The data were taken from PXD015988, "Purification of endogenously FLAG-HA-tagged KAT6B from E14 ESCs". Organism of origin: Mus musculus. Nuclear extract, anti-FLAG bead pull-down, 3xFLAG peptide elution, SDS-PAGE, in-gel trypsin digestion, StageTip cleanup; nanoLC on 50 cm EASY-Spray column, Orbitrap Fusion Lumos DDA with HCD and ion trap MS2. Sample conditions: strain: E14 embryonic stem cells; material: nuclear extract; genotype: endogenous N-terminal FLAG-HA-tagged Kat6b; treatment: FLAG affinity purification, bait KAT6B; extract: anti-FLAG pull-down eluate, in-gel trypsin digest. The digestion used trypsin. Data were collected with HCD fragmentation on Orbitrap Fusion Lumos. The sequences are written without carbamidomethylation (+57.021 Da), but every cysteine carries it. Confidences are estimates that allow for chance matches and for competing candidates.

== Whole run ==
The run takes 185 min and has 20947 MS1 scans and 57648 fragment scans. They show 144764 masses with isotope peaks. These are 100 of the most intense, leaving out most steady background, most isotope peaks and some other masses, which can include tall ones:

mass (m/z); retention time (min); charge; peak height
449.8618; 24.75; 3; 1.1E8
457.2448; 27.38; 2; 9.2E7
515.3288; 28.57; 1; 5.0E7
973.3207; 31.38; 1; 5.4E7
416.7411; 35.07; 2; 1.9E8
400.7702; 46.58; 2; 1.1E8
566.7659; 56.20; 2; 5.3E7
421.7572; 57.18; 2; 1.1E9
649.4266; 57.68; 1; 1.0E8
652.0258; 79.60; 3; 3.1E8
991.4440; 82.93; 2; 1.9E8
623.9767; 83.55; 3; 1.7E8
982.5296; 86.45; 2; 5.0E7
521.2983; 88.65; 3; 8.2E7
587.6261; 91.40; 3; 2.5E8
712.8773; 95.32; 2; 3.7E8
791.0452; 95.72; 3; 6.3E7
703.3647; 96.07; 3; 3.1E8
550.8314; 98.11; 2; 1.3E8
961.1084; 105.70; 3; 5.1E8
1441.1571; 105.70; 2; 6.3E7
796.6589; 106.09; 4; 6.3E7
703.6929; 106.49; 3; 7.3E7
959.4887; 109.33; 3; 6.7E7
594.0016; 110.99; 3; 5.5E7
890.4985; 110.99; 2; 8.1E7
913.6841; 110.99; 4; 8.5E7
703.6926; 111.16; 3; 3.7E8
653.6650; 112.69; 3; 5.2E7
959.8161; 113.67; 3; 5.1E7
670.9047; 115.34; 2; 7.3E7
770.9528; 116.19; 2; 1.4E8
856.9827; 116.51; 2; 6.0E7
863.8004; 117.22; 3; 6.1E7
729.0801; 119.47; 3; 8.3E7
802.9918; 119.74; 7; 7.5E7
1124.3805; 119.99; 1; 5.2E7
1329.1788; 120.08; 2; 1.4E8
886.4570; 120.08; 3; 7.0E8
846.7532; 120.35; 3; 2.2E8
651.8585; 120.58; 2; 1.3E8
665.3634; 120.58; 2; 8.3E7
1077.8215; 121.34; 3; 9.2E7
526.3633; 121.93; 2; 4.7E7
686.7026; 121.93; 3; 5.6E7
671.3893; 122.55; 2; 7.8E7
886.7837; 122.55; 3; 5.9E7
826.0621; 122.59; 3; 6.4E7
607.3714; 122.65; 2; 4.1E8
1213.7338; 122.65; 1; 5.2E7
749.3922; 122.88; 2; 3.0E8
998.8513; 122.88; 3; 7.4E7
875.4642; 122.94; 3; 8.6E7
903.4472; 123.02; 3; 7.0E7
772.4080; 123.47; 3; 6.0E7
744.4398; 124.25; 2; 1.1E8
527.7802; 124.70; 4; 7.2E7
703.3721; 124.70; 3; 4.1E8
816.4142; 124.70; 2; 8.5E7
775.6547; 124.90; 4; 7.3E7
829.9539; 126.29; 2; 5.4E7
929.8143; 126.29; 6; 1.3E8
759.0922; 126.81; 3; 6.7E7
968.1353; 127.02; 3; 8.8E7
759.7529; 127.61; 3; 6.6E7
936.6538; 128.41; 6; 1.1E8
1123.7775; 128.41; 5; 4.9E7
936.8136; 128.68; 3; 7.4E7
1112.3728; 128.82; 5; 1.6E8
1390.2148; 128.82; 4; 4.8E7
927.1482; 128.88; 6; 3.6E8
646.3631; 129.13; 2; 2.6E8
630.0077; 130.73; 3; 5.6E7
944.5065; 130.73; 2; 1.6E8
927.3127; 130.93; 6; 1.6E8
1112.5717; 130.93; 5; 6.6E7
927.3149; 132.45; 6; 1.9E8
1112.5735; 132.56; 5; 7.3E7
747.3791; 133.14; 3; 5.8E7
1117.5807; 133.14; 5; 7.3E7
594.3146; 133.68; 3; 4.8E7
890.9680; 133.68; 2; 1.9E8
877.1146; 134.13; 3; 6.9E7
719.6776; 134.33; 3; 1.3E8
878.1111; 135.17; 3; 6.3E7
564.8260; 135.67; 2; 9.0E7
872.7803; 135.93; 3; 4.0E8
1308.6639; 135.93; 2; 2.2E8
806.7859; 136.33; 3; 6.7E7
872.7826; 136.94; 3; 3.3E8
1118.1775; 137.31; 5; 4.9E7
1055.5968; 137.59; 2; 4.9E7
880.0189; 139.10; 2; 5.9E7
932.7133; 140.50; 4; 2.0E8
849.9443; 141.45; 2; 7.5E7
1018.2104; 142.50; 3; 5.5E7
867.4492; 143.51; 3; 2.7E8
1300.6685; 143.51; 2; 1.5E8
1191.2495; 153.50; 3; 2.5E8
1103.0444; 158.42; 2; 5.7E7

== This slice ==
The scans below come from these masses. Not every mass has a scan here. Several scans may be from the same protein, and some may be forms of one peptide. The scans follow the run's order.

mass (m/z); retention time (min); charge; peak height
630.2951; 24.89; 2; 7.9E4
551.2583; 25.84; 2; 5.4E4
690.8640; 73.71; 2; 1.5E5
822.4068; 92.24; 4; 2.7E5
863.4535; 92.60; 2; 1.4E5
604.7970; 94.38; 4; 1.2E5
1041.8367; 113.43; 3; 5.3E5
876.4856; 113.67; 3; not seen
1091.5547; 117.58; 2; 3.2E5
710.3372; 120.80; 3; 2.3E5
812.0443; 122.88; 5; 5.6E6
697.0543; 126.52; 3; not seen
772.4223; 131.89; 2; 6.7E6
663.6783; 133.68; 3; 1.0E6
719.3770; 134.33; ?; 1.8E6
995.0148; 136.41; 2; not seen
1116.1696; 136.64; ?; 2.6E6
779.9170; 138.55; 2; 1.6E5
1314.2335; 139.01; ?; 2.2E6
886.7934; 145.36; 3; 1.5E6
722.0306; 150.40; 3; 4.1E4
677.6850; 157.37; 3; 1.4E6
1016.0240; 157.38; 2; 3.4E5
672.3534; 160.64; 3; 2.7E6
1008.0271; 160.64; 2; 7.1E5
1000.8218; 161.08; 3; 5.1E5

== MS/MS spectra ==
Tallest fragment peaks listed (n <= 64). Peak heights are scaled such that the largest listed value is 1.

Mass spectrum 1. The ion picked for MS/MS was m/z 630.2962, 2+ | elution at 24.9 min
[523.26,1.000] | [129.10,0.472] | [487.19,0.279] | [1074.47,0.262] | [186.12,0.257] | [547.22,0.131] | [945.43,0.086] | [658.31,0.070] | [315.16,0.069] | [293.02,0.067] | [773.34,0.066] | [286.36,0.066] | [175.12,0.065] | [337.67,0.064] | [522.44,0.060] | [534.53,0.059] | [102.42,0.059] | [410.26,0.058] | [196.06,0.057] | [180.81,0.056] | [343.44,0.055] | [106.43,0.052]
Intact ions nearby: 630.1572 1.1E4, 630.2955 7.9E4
Candidate sequences:
* GKETADQEPER | 99%
Protein: Probable ATP-dependent RNA helicase DDX27 (Ddx27, Q921N6)
Annotated peaks:
mz,ion
1074.47,y9
186.12,b2
945.43,y8
658.31,y5
315.16,b3
773.34,y6
175.12,y1

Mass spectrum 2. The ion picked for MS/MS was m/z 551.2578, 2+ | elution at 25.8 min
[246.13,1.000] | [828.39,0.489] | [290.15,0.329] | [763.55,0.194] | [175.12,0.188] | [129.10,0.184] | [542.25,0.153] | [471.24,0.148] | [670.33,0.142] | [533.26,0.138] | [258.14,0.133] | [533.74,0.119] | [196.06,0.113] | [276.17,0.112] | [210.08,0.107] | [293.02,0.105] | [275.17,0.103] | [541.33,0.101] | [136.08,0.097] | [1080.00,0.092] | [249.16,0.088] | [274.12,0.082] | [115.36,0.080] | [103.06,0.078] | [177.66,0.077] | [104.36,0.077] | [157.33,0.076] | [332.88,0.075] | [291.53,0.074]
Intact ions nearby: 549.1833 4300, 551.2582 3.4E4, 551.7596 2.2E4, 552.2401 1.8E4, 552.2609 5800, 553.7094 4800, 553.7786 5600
Candidate sequences:
* CLGTHQETR | 99%
Protein: Zinc finger HIT domain-containing protein 1 (Znhit1, Q8R331)
Annotated peaks:
mz,ion
246.13,a2
828.39,y7
175.12,y1
542.25,precursor-H2O++
471.24,y8++
670.33,y5
533.26,y4
276.17,y2
274.12,b2

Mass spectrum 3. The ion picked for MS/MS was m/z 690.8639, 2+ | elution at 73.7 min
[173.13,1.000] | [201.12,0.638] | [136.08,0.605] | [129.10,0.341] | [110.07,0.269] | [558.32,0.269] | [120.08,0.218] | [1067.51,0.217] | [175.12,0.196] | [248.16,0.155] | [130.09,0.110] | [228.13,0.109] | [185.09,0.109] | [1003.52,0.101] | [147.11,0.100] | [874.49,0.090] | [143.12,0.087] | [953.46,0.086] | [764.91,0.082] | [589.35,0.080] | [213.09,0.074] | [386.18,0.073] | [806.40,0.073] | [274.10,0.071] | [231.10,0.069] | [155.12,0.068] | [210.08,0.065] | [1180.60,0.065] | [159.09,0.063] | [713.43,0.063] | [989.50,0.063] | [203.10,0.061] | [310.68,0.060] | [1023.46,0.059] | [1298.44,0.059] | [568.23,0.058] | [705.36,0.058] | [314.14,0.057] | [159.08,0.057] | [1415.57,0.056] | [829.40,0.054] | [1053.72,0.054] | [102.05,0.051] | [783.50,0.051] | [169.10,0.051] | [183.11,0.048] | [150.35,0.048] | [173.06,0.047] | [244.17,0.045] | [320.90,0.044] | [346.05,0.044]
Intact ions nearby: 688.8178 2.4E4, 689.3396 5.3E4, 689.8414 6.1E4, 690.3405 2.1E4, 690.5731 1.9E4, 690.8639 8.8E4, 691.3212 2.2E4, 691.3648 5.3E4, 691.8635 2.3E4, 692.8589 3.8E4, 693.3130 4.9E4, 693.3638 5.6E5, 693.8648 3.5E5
Candidate sequences:
* TVINFTM(ox)PNTVK | 98%
Protein: Probable ATP-dependent RNA helicase DDX27 (Ddx27, Q921N6)
Annotated peaks:
mz,ion
173.13,a2
201.12,b2
129.10,y1-H2O
558.32,y5
120.08,immonium F
1067.51,y9
130.09,y1-NH3
228.13,internal IN
1003.52,y9-CH4SO
147.11,y1
953.46,y8
806.40,y7
1180.60,y10
705.36,y6
183.11,b2-H2O

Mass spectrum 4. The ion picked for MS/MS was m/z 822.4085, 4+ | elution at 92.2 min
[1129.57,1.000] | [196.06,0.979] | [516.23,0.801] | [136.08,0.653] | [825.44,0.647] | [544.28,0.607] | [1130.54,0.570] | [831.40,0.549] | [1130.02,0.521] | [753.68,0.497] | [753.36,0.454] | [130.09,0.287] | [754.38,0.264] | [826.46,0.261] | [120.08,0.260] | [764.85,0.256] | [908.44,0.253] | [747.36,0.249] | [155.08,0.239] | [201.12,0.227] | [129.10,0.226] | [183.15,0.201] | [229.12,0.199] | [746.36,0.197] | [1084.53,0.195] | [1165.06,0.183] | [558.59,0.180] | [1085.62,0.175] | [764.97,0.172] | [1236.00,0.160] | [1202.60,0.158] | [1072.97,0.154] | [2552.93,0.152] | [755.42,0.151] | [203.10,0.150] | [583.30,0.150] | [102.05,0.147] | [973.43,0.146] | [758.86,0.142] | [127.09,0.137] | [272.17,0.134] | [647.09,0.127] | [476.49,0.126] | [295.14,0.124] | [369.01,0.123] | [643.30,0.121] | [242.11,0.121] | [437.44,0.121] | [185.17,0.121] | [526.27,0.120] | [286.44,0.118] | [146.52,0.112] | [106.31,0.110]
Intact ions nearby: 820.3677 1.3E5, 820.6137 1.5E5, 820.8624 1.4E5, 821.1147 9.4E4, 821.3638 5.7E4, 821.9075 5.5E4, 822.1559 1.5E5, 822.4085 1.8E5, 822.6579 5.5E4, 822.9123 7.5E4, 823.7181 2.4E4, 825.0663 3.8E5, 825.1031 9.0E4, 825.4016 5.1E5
Candidate sequences:
* ISASNAVCAPLTWVPGDPRRPYPTDLEM(ox)R via the M+1 peak | 30%
* AGVGPFNPGRMNVAGDVFQNGESAPHHNPGKK | 20%
Different peptides fit this precursor.
Protein: Mediator of RNA polymerase II transcription subunit 4 (Med4, Q9CQA5), if the peptide is right
Annotated peaks (best match):
mz,ion
136.08,immonium Y
544.28,b6
831.40,y13++
908.44,y15++
201.12,b2
1084.53,b11
102.05,immonium E
526.27,b6-H2O

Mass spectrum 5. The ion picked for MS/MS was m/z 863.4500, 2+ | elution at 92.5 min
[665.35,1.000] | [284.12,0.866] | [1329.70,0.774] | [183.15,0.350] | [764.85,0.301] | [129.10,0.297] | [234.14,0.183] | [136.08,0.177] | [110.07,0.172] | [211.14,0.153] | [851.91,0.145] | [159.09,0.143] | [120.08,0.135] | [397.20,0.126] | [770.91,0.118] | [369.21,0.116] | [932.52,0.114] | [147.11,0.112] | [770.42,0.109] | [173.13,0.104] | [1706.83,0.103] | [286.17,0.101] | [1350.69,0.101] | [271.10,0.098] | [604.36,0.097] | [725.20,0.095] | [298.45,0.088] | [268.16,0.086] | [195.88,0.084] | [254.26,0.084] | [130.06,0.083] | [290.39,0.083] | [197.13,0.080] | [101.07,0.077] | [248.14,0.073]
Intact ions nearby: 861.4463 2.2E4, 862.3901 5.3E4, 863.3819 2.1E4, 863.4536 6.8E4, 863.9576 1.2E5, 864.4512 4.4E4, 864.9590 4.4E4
Candidate sequences:
* DAPLPDGQSLQGTLVSK | 90%
Protein: Mediator of RNA polymerase II transcription subunit 1 (Med1, Q925J9)
Annotated peaks:
mz,ion
665.35,y13++
284.12,b3
1329.70,y13
183.15,internal PL-CO
129.10,y1-H2O
234.14,y2
211.14,internal PL
397.20,b4
147.11,y1
770.42,y15++
604.36,y6
101.07,immonium Q

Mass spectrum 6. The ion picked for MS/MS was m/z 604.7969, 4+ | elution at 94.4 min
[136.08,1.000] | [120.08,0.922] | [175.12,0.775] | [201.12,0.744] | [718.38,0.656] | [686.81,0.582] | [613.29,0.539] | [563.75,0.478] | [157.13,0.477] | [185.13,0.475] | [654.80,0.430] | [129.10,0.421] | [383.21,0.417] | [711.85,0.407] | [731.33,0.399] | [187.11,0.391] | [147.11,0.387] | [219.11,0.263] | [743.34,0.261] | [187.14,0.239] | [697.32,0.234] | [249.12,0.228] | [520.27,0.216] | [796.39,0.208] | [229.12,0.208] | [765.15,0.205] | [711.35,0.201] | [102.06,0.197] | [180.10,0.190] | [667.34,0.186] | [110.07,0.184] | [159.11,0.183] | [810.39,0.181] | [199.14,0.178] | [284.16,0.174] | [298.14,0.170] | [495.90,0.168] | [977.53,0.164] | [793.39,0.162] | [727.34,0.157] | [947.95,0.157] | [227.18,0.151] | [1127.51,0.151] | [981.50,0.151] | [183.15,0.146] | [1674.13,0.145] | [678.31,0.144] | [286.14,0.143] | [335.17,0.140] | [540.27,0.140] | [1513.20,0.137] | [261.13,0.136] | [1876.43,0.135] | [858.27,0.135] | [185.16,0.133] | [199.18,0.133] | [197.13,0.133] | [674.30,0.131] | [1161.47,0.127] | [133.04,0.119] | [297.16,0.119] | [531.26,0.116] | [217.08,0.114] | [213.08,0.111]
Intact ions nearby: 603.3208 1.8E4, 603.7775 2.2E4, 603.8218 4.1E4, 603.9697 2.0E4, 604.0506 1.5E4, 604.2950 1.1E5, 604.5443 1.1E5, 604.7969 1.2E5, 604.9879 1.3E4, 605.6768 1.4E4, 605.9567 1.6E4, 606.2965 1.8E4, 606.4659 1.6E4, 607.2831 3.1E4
Candidate sequences:
* LAGTLCDVVIM(ox)VDSQEFHAHR via the M+2 peak | 99%
Protein: Zinc finger and BTB domain containing 16 (Zbtb16, Q3UQ17)
Annotated peaks:
mz,ion
120.08,immonium F
175.12,y1
686.81,y11++
613.29,y10++
563.75,y9++
157.13,a2
185.13,b2
654.80,y11-CH4SO++
383.21,y3
711.85,y12-CH4SO++ M+1
731.33,b7
743.34,y12++
520.27,y4
796.39,y6
711.35,y12-CH4SO++
102.06,immonium E
667.34,y5
110.07,immonium H
495.90,y12+++
133.04,immonium C(cam)

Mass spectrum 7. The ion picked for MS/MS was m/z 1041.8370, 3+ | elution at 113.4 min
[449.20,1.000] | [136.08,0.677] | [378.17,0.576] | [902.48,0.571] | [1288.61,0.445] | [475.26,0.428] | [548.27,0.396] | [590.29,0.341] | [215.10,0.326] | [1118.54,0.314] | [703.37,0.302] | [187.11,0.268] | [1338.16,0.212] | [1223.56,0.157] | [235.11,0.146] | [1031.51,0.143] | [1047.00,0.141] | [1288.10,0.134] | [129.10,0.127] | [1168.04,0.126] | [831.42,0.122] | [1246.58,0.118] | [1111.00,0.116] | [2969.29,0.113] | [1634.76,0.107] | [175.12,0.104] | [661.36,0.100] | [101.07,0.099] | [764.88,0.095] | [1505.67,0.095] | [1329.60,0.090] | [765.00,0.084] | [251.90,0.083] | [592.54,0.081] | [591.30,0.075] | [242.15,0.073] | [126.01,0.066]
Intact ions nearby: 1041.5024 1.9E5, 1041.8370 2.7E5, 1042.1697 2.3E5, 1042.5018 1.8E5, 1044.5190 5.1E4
Candidate sequences:
* DVYAVLQLEAEEKEMQ(deam)QSEAQIDTAQR | 50%
* DVYAVLQLEAEEKEMQQSEAQIDTAQR via the M+1 peak | 25%
* DVYAVLQ(deam)LEAEEKEMQQSEAQIDTAQR | 10%
* DVYAVLQLEAEEKEMQQ(deam)SEAQIDTAQR | 5%
A deamidated peptide is hard to tell from a heavier isotope of the unmodified one.
Protein: Probable ATP-dependent RNA helicase DDX27 (Ddx27, Q921N6)
Annotated peaks (best match):
mz,ion
449.20,b4
136.08,immonium Y
378.17,b3
902.48,y8
1288.61,y22++
475.26,y4
548.27,b5
590.29,y5
215.10,b2
1118.54,y10
703.37,y6
187.11,a2
1338.16,y23++
1223.56,y21-NH3++
235.11,internal YA
1031.51,y9
1047.00,b18++
1168.04,y20++
831.42,y7
1246.58,y11
175.12,y1
661.36,b6
101.07,immonium Q
242.15,internal LQ

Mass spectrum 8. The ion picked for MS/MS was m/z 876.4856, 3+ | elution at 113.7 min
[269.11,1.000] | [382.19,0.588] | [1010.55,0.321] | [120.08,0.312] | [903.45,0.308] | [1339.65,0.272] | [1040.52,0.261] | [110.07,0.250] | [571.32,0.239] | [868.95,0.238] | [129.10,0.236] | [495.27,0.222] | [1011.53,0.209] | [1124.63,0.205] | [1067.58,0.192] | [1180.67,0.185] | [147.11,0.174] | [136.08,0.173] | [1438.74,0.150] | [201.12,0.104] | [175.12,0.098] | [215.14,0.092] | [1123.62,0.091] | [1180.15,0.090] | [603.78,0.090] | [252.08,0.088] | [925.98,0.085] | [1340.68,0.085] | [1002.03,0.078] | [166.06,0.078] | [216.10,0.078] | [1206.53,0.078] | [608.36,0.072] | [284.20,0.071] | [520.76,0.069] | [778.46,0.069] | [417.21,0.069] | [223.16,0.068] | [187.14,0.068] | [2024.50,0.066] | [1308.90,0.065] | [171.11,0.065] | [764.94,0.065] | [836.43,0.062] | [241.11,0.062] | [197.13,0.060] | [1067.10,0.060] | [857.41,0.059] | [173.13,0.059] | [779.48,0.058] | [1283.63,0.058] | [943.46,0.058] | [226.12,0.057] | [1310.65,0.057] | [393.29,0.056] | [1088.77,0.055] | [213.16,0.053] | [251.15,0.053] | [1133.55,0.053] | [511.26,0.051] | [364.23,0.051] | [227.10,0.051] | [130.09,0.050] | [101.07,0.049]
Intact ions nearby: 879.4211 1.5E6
Candidate sequences:
* MHILLGLLGLQVGELHGNLSQTQR | 90%
Protein: Probable ATP-dependent RNA helicase DDX27 (Ddx27, Q921N6)
Annotated peaks:
mz,ion
269.11,b2
382.19,b3
1010.55,y19++
903.45,y8
1339.65,y12
1040.52,y9
110.07,immonium H
868.95,y16++
495.27,b4
1438.74,y13
201.12,internal LS
175.12,y1
1123.62,y21++
1180.15,y22++
1002.03,y19-NH3++
216.10,internal SQ
608.36,b5
284.20,internal LLG
520.76,y9++
778.46,b7
223.16,internal HI-CO
171.11,internal LG
241.11,a2
1067.10,y20++
173.13,internal LS-CO
251.15,internal HI
364.23,internal HIL
101.07,immonium Q

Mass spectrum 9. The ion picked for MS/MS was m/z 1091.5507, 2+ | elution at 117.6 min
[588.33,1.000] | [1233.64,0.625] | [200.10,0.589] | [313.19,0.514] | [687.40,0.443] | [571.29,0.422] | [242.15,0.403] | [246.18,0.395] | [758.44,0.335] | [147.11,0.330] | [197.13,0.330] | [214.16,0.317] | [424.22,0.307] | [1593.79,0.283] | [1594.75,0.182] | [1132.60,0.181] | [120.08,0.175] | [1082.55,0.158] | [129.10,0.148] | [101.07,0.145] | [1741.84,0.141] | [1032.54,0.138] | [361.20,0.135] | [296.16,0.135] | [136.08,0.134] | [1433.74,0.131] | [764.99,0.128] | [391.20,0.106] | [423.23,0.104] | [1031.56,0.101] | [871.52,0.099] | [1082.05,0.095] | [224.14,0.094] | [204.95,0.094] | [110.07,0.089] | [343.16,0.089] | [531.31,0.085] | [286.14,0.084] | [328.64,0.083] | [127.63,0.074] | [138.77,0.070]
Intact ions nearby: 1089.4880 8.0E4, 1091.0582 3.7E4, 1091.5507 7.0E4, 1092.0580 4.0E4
Candidate sequences:
* QLAQFCSITTCLAVGGLDVK via the M+1 peak | 98%
Protein: Probable ATP-dependent RNA helicase DDX27 (Ddx27, Q921N6)
Annotated peaks:
mz,ion
588.33,y6
1233.64,y12
200.10,internal AQ
313.19,b3
687.40,y7
571.29,b5-NH3
242.15,b2
246.18,y2
758.44,y8
147.11,y1
214.16,a2
424.22,b4-NH3
1593.79,b14
1132.60,y11
120.08,immonium F
1082.55,precursor-NH3++
129.10,y1-H2O
101.07,a1
361.20,y3
296.16,b3-NH3
1433.74,y14
423.23,b4-H2O
1031.56,y10
871.52,y9
1082.05,precursor-H2O++
224.14,b2-H2O
343.16,internal GGLD
531.31,y5
286.14,internal GLD

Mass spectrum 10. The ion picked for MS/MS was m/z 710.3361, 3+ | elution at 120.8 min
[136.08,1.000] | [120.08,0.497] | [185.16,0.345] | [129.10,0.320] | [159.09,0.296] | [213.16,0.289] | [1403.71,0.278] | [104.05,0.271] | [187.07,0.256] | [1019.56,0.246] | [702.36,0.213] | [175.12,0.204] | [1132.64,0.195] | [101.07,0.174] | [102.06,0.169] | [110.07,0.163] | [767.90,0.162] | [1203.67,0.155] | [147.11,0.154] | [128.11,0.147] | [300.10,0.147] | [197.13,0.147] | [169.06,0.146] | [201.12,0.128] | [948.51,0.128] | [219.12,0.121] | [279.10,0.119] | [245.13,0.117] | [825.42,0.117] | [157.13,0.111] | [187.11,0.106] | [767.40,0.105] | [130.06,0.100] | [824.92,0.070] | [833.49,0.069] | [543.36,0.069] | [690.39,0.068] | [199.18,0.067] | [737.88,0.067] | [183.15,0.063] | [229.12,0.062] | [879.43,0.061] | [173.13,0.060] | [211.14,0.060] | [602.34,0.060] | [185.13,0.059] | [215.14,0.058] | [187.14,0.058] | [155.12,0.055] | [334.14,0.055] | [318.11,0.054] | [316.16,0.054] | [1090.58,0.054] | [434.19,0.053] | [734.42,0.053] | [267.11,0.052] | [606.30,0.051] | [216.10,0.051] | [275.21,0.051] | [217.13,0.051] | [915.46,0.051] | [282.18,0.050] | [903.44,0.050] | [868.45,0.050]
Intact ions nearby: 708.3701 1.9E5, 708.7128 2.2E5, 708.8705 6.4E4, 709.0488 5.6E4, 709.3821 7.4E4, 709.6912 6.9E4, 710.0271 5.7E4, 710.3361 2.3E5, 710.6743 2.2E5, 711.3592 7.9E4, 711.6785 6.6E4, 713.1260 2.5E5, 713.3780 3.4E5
Candidate sequences:
* EGMYDGSWALADVMSQLKK | 99%
Protein: Probable ATP-dependent RNA helicase DDX27 (Ddx27, Q921N6)
Annotated peaks:
mz,ion
136.08,immonium Y
129.10,y1-H2O
159.09,immonium W
104.05,immonium M
187.07,b2
1019.56,y9
1132.64,y10
101.07,immonium Q
102.06,a1
767.90,y14++ M+1
1203.67,y11
147.11,y1
300.10,b3-H2O
169.06,b2-H2O
948.51,y8
279.10,internal YD
825.42,y15++ M+1
157.13,internal AL-CO
767.40,y14++
824.92,y15++
833.49,y7
602.34,y11++
185.13,internal AL
318.11,b3
734.42,y6
216.10,internal SQ
275.21,y2

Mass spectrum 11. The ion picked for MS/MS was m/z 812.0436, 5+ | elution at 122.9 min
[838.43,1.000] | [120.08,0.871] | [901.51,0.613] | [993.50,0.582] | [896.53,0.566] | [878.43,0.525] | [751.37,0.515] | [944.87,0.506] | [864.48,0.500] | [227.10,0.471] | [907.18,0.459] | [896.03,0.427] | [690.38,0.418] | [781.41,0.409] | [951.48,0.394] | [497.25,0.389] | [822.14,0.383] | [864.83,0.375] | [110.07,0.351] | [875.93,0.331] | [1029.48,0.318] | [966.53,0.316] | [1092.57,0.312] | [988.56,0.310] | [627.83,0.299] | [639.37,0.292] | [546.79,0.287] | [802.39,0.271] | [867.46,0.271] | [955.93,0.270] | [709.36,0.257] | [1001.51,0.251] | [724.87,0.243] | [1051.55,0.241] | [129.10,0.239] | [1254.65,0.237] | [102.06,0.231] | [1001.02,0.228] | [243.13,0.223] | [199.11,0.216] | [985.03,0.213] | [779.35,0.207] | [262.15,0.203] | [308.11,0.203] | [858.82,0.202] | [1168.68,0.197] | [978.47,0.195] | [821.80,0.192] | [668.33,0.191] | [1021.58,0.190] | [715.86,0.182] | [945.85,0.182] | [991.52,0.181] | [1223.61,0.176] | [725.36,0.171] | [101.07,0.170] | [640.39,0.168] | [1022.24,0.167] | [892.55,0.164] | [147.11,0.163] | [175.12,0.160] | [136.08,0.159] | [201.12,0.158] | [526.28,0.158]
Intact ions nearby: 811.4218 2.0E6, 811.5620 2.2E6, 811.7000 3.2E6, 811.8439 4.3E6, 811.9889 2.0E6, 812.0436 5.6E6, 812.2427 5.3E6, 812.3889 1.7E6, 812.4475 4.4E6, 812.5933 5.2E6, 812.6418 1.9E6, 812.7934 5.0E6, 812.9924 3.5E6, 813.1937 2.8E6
Candidate sequences:
* VGHLSEGAIEVMIQQENTSIKPILQVINIRPISTGNR via the M+1 peak | 40%
* VGHLSEGAIEVMIQQEN(deam)TSIKPILQVINIRPISTGNR | 10%
* VGHLSEGAIEVMIQQENTSIKPILQVINIRPISTGN(deam)R | 10%
* VGHLSEGAIEVMIQQ(deam)ENTSIKPILQVINIRPISTGNR | 10%
Protein: Replication protein A 70 kDa DNA-binding subunit (Rpa1, Q8VEE4), if the peptide is right
Annotated peaks (best match):
mz,ion
993.50,b10
896.53,y16++ M+1
751.37,b8
944.87,y25+++
907.18,y24+++
896.03,y16++
497.25,b10++
822.14,y22+++ M+1
110.07,immonium H
1092.57,b11
988.56,y26+++
546.79,b11++
129.10,a2
102.06,immonium E
821.80,y22+++
1021.58,y27+++
1223.61,b12
101.07,immonium Q
640.39,y17+++
175.12,y1

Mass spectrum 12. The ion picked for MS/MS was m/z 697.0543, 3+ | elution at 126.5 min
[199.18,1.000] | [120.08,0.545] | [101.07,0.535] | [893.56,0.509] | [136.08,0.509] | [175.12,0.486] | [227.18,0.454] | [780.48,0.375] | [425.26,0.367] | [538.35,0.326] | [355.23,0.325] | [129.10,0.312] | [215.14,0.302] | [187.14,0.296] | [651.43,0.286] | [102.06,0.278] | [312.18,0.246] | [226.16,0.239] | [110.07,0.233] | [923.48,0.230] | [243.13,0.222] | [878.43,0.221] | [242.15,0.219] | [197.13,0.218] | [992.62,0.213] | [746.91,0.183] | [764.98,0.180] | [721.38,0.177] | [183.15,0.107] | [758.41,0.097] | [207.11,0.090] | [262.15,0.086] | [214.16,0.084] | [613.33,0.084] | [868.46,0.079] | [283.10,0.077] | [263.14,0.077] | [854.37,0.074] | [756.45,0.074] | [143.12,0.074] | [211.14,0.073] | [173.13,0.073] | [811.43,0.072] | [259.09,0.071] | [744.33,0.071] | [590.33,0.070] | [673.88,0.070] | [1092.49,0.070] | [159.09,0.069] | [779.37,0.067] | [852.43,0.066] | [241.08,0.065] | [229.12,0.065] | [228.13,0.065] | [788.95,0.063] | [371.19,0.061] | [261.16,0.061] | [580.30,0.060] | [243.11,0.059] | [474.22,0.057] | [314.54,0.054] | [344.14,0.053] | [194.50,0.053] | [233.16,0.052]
Candidate sequences:
* LLQLEEENQVLELLIHR | 90%
Protein: Mediator of RNA polymerase II transcription subunit 4 (Med4, Q9CQA5)
Annotated peaks:
mz,ion
199.18,a2
101.07,immonium Q
893.56,y7
175.12,y1
227.18,b2
780.48,y6
425.26,y3
538.35,y4
355.23,b3
215.14,internal LE-CO
651.43,y5
102.06,immonium E
312.18,y2
110.07,immonium H
923.48,y15-NH3++
243.13,internal LE
242.15,internal LQ
992.62,y8
746.91,y12++
214.16,internal LQ-CO
811.43,y13++
259.09,internal EE
673.88,y11-NH3++
241.08,internal EE-H2O
228.13,internal QV
371.19,internal QLE
261.16,y4-NH3++
243.11,internal NQ

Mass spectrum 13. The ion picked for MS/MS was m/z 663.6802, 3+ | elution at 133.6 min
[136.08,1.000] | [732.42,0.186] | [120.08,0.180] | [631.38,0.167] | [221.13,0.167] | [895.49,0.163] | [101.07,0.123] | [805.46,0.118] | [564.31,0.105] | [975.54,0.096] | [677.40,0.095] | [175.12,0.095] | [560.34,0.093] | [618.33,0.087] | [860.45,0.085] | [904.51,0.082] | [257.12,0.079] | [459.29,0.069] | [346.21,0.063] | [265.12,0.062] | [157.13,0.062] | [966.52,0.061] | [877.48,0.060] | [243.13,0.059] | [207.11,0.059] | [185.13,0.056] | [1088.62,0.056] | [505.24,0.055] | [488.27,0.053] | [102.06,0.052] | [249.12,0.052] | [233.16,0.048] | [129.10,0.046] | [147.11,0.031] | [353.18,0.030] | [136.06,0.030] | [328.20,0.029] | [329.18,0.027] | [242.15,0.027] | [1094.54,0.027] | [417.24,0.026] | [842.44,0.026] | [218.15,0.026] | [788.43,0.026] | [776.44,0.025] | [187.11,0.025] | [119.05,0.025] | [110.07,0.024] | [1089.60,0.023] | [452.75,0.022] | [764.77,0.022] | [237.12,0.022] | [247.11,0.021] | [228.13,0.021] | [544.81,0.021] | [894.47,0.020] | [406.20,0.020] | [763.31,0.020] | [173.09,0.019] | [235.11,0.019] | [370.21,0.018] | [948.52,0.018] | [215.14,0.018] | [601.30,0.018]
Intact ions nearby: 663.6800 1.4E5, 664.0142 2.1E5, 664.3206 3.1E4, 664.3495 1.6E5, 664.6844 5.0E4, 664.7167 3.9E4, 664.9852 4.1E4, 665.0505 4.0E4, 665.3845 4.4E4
Candidate sequences:
* TFQQILEYAYTATLQAK | 99%
Protein: Zinc finger and BTB domain containing 16 (Zbtb16, Q3UQ17)
Annotated peaks:
mz,ion
136.08,immonium Y
732.42,y7
120.08,immonium F
631.38,y6
221.13,a2
895.49,y8
101.07,immonium Q
560.34,y5
618.33,b5
860.45,b7
257.12,internal QQ
459.29,y4
346.21,y3
265.12,internal YT
966.52,y9
877.48,y8-H2O
243.13,internal LE
207.11,internal YA-CO
505.24,b4
102.06,immonium E
249.12,b2
129.10,y1-H2O
147.11,y1
328.20,y3-H2O
329.18,y3-NH3
242.15,internal QI
1094.54,b9
842.44,b7-H2O
218.15,y2
237.12,internal YT-CO
247.11,internal YT-H2O
406.20,internal LEY
173.09,internal TA
235.11,internal YA
370.21,internal QQI
948.52,y9-H2O
215.14,internal TL
601.30,b5-NH3

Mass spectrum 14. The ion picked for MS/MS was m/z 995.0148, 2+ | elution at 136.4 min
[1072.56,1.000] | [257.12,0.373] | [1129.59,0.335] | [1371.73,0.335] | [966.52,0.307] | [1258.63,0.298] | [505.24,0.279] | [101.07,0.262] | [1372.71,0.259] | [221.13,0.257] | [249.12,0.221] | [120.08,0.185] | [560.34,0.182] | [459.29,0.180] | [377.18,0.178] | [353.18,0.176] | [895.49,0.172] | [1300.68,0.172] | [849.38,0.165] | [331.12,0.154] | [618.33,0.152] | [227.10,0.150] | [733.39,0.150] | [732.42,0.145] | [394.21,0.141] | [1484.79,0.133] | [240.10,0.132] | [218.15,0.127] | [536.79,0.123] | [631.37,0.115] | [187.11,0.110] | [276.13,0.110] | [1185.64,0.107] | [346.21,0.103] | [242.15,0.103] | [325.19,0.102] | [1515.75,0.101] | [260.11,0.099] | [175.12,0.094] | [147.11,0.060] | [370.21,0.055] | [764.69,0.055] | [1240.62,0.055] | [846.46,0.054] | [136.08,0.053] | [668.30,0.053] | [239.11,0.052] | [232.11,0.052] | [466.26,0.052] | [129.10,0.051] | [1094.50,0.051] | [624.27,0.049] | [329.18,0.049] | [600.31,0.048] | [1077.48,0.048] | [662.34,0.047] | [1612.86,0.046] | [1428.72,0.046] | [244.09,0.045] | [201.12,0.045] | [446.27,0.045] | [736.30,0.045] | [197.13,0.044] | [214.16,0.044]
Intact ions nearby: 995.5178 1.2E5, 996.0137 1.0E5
Same neutral mass as scan 13, in a different charge state, but 3 min later. Recurring here: scan 13's y2, y3, y4, y5, y6, y7, y8 and y9.
Candidate sequences:
* TFQQILEYAYTATLQAK | 99%
Protein: Zinc finger and BTB domain containing 16 (Zbtb16, Q3UQ17)
Annotated peaks:
mz,ion
257.12,internal QQ
1129.59,y10
1371.73,y12
966.52,y9
1258.63,y11
505.24,b4
101.07,immonium Q
221.13,a2
249.12,b2
120.08,immonium F
560.34,y5
459.29,y4
377.18,b3
895.49,y8
618.33,b5
732.42,y7
1484.79,y13
218.15,y2
631.37,y6
276.13,internal FQ
346.21,y3
242.15,internal QI
147.11,y1
370.21,internal QQI
1240.62,y11-H2O
136.08,immonium Y
129.10,y1-H2O
329.18,y3-NH3
600.31,b5-H2O
1612.86,y14
201.12,y2-NH3
214.16,internal QI-CO

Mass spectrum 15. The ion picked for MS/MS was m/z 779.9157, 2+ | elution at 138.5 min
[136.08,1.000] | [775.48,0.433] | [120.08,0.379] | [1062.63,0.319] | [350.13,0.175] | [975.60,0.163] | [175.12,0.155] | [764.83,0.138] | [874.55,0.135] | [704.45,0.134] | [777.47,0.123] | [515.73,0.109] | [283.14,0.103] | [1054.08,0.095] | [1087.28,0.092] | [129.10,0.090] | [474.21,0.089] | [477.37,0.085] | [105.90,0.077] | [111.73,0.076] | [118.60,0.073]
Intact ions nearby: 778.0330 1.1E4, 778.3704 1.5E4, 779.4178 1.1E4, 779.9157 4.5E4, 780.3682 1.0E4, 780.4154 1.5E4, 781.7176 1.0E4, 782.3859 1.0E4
Candidate sequences:
* ADYFSTVAAVVFLR | 99%
Protein: Replication protein A 70 kDa DNA-binding subunit (Rpa1, Q8VEE4)
Annotated peaks:
mz,ion
136.08,immonium Y
775.48,y7
120.08,immonium F
1062.63,y10
350.13,b3
975.60,y9
175.12,y1
874.55,y8
704.45,y6

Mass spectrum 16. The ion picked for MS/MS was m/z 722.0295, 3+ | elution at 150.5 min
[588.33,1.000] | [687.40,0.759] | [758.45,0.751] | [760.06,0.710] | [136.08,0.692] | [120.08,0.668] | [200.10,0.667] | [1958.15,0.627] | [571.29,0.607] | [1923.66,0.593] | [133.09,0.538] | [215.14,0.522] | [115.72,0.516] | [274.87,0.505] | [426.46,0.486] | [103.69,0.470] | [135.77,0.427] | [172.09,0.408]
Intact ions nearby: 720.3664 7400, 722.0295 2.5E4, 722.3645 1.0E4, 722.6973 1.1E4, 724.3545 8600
Candidate sequences:
* (pyro)-QLAQFCSITTCLAVGGLDVK | 60%
Protein: Probable ATP-dependent RNA helicase DDX27 (Ddx27, Q921N6), if the peptide is right
Annotated peaks:
mz,ion
588.33,y6
687.40,y7
758.45,y8
120.08,immonium F
571.29,b5

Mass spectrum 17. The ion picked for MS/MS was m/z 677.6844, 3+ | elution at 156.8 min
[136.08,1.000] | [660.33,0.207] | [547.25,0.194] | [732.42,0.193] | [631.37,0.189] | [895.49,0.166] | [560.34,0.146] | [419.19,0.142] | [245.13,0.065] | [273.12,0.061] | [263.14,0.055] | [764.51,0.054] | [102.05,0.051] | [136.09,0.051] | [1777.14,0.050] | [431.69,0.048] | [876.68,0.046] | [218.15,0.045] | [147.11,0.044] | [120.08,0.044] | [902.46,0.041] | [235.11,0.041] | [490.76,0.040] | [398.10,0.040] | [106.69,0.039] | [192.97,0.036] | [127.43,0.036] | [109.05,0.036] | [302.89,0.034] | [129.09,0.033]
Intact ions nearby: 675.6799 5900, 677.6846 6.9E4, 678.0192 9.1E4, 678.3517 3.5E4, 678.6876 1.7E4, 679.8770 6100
Against scan 13, this peptide measures about 42.01 Da heavier. Shared peaks include that scan's y1, y2, y5, y6, y7 and y8. Shifted by that mass: that scan's b4 to 547.25, b5 to 660.33, b7 to 902.46.
Candidate sequences:
* (ac)-TFQQILEYAYTATLQAK | 90%
Protein: Zinc finger and BTB domain containing 16 (Zbtb16, Q3UQ17)
Annotated peaks:
mz,ion
136.08,immonium Y
660.33,b5
547.25,b4
732.42,y7
631.37,y6
895.49,y8
560.34,y5
419.19,b3
273.12,b2-H2O
263.14,a2
102.05,immonium E
218.15,y2
147.11,y1
120.08,immonium F
902.46,b7
235.11,internal YA

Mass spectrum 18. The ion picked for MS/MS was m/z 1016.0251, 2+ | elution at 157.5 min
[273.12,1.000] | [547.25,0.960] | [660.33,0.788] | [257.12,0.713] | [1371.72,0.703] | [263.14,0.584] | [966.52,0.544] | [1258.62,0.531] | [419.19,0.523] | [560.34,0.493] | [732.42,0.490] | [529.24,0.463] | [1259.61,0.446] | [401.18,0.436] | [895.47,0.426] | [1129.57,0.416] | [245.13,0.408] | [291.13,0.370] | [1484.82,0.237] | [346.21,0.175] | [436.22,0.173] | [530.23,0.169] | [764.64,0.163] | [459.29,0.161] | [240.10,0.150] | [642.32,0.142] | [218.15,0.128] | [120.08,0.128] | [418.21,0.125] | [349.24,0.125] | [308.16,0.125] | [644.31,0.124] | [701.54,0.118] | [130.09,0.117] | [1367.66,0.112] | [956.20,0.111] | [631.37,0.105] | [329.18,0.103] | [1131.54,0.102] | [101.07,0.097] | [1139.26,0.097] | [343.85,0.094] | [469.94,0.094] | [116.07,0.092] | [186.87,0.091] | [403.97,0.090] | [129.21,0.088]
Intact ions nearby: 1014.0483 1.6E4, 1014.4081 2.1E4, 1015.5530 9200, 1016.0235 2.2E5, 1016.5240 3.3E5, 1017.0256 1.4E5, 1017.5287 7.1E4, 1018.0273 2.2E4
Same neutral mass as scan 17, in a different charge state. Shared peaks include that scan's b3, b4, b5, y2, y5, y6, y7 and y8.
Candidate sequences:
* (ac)-TFQQILEYAYTATLQAK | 85%
Protein: Zinc finger and BTB domain containing 16 (Zbtb16, Q3UQ17)
Annotated peaks:
mz,ion
273.12,b2-H2O
547.25,b4
660.33,b5
257.12,internal QQ
1371.72,y12
263.14,a2
966.52,y9
1258.62,y11
419.19,b3
560.34,y5
732.42,y7
529.24,b4-H2O
401.18,b3-H2O
895.47,y8
1129.57,y10
291.13,b2
346.21,y3
459.29,y4
642.32,b5-H2O
218.15,y2
120.08,immonium F
130.09,y1-NH3
631.37,y6
329.18,y3-NH3
101.07,immonium Q
116.07,a1

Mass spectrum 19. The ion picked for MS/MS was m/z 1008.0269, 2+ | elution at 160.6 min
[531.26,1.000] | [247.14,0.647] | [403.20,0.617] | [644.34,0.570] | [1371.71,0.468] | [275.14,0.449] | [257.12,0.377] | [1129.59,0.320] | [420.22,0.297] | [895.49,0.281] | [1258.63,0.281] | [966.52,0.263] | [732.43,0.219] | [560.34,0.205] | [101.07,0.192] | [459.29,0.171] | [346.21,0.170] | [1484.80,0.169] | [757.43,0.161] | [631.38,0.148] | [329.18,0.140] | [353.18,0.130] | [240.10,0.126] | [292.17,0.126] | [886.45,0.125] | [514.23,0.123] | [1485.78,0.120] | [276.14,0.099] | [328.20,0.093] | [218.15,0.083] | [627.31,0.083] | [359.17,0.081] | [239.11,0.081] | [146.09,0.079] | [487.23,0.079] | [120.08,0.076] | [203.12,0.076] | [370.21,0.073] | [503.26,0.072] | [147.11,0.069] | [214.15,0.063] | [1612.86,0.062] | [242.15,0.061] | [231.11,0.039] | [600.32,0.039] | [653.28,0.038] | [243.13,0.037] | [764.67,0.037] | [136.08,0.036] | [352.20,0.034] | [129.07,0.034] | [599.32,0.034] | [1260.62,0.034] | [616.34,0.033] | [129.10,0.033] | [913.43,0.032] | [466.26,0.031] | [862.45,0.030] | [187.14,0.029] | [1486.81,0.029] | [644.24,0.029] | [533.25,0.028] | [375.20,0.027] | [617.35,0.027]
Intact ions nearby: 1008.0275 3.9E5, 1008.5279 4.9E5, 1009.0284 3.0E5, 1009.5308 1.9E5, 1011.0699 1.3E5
Compared with scan 13, the neutral mass is about 26.02 Da heavier. Shared peaks include that scan's y2, y3, y4, y5, y6, y7, y8 and y9. Shifted by that mass: that scan's b2 to 275.14, b4 to 531.26, b5 to 644.34.
Candidate sequences:
* (+26)-TFQQILEYAYTATLQAK | 90%
Protein: Zinc finger and BTB domain containing 16 (Zbtb16, Q3UQ17)
Annotated peaks:
mz,ion
531.26,b4
247.14,a2
403.20,b3
644.34,b5
1371.71,y12
275.14,b2
257.12,b2-H2O
1129.59,y10
895.49,y8
1258.63,y11
966.52,y9
732.43,y7
560.34,y5
101.07,immonium Q
459.29,y4
346.21,y3
1484.80,y13
757.43,b6
631.38,y6
329.18,y3-NH3
514.23,b4-NH3
328.20,y3-H2O
218.15,y2
627.31,b5-NH3
120.08,immonium F
370.21,internal QQI
503.26,a4
147.11,y1
214.15,internal QI-CO
1612.86,y14
242.15,internal QI
243.13,internal LE
136.08,immonium Y
129.10,y1-H2O
862.45,y15-NH3++
375.20,a3

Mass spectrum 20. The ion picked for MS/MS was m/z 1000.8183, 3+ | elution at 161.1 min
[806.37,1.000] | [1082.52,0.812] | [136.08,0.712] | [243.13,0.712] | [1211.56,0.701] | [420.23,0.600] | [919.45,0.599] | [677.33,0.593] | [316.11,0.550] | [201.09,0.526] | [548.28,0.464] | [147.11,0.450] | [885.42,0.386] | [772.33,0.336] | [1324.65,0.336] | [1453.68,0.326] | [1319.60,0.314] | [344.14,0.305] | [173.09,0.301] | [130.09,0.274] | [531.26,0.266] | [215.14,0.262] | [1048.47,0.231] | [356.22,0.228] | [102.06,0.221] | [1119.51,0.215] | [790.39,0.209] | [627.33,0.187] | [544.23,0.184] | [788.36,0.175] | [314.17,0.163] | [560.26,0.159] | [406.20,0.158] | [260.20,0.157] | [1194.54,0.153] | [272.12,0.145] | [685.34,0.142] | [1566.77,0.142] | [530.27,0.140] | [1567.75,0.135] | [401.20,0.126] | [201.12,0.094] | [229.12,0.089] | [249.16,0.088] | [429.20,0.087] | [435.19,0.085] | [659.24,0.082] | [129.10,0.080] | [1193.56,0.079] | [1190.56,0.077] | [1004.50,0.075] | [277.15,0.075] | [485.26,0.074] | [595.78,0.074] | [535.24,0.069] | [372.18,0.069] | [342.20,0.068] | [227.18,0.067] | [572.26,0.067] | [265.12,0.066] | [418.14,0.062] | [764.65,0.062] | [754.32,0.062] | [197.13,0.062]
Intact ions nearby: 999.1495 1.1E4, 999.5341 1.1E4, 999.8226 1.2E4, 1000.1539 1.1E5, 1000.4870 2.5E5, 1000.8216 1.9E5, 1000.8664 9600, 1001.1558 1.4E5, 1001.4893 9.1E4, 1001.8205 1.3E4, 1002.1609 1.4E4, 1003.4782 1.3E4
Candidate sequences:
* AEDLDDLLYAAEILEIEYLEEQCLK via the M+2 peak | 99%
Protein: Zinc finger and BTB domain containing 16 (Zbtb16, Q3UQ17)
Annotated peaks:
mz,ion
806.37,y6
1082.52,y8
136.08,immonium Y
243.13,internal EI
1211.56,y9
420.23,y3
919.45,y7
677.33,y5
316.11,b3
201.09,b2
548.28,y4
147.11,y1
885.42,b8
772.33,b7
1324.65,y10
1453.68,y11
1319.60,b12
344.14,internal DLD
173.09,a2
130.09,y1-NH3
531.26,y4-NH3
215.14,internal EI-CO
1048.47,b9
356.22,internal EIL
102.06,immonium E
1119.51,b10
544.23,b5
788.36,y6-H2O
314.17,internal AEI
406.20,internal IEY
260.20,y2
1194.54,y9-NH3
272.12,internal AAE
1566.77,y12
401.20,a4
201.12,internal DL-CO
229.12,internal DL
249.16,internal LY-CO
429.20,b4
435.19,internal YAAE
659.24,b6
129.10,y1-H2O
1193.56,y9-H2O
1190.56,b11
277.15,internal LY
485.26,internal EILE
535.24,internal EIEY
372.18,internal EIE
342.20,internal DLL
227.18,internal LL
418.14,internal EQC
754.32,b7-H2O

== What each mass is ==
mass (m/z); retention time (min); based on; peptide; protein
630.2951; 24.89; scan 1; GKETADQEPER; Ddx27
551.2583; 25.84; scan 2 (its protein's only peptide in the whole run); CLGTHQETR; Znhit1 (rests on one peptide)
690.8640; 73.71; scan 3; TVINFTM(ox)PNTVK; Ddx27
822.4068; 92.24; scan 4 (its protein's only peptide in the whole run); ISASNAVCAPLTWVPGDPRRPYPTDLEM(ox)R via the M+1 peak (only a guess); Med4, if the peptide is right (rests on one peptide)
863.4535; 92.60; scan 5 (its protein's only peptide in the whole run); DAPLPDGQSLQGTLVSK; Med1 (rests on one peptide)
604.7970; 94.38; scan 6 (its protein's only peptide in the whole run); LAGTLCDVVIM(ox)VDSQEFHAHR via the M+2 peak; Zbtb16 (rests on one peptide)
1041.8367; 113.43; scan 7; DVYAVLQLEAEEKEMQ(deam)QSEAQIDTAQR (uncertain); Ddx27
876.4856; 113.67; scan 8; MHILLGLLGLQVGELHGNLSQTQR; Ddx27
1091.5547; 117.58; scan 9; QLAQFCSITTCLAVGGLDVK via the M+1 peak; Ddx27
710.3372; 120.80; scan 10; EGMYDGSWALADVMSQLKK; Ddx27
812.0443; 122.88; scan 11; VGHLSEGAIEVMIQQENTSIKPILQVINIRPISTGNR via the M+1 peak (only a guess); Rpa1, if the peptide is right
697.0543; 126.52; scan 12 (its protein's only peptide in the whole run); LLQLEEENQVLELLIHR; Med4 (rests on one peptide)
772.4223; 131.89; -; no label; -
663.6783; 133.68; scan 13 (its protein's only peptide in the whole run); TFQQILEYAYTATLQAK; Zbtb16 (rests on one peptide)
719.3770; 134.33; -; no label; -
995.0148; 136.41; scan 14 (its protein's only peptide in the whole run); TFQQILEYAYTATLQAK; Zbtb16 (rests on one peptide)
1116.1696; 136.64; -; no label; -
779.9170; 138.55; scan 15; ADYFSTVAAVVFLR; Rpa1
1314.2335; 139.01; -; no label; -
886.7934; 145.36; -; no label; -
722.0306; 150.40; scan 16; (pyro)-QLAQFCSITTCLAVGGLDVK (uncertain); Ddx27, if the peptide is right
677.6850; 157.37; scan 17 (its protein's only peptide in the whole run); (ac)-TFQQILEYAYTATLQAK; Zbtb16 (rests on one peptide)
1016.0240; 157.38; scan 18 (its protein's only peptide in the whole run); (ac)-TFQQILEYAYTATLQAK; Zbtb16 (rests on one peptide)
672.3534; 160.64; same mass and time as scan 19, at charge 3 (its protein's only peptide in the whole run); (+26)-TFQQILEYAYTATLQAK; Zbtb16 (rests on one peptide)
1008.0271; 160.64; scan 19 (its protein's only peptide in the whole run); (+26)-TFQQILEYAYTATLQAK; Zbtb16 (rests on one peptide)
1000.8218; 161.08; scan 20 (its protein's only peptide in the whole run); AEDLDDLLYAAEILEIEYLEEQCLK via the M+2 peak; Zbtb16 (rests on one peptide)

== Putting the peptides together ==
- Scans 1, 3, 7, 8, 9 and 10: 6 peptides of Probable ATP-dependent RNA helicase DDX27 (Ddx27, Q921N6). These scans cover residues 61-79, 277-296, 445-468, 500-511, 575-601 and 606-616 of its 760 residues. Scan 16 may belong here too.
- Scans 6, 13, 14, 17, 18, 19 and 20: 3 peptides of Zinc finger and BTB domain containing 16 (Zbtb16, Q3UQ17). These scans cover residues 29-49 and 79-120 of its 673 residues.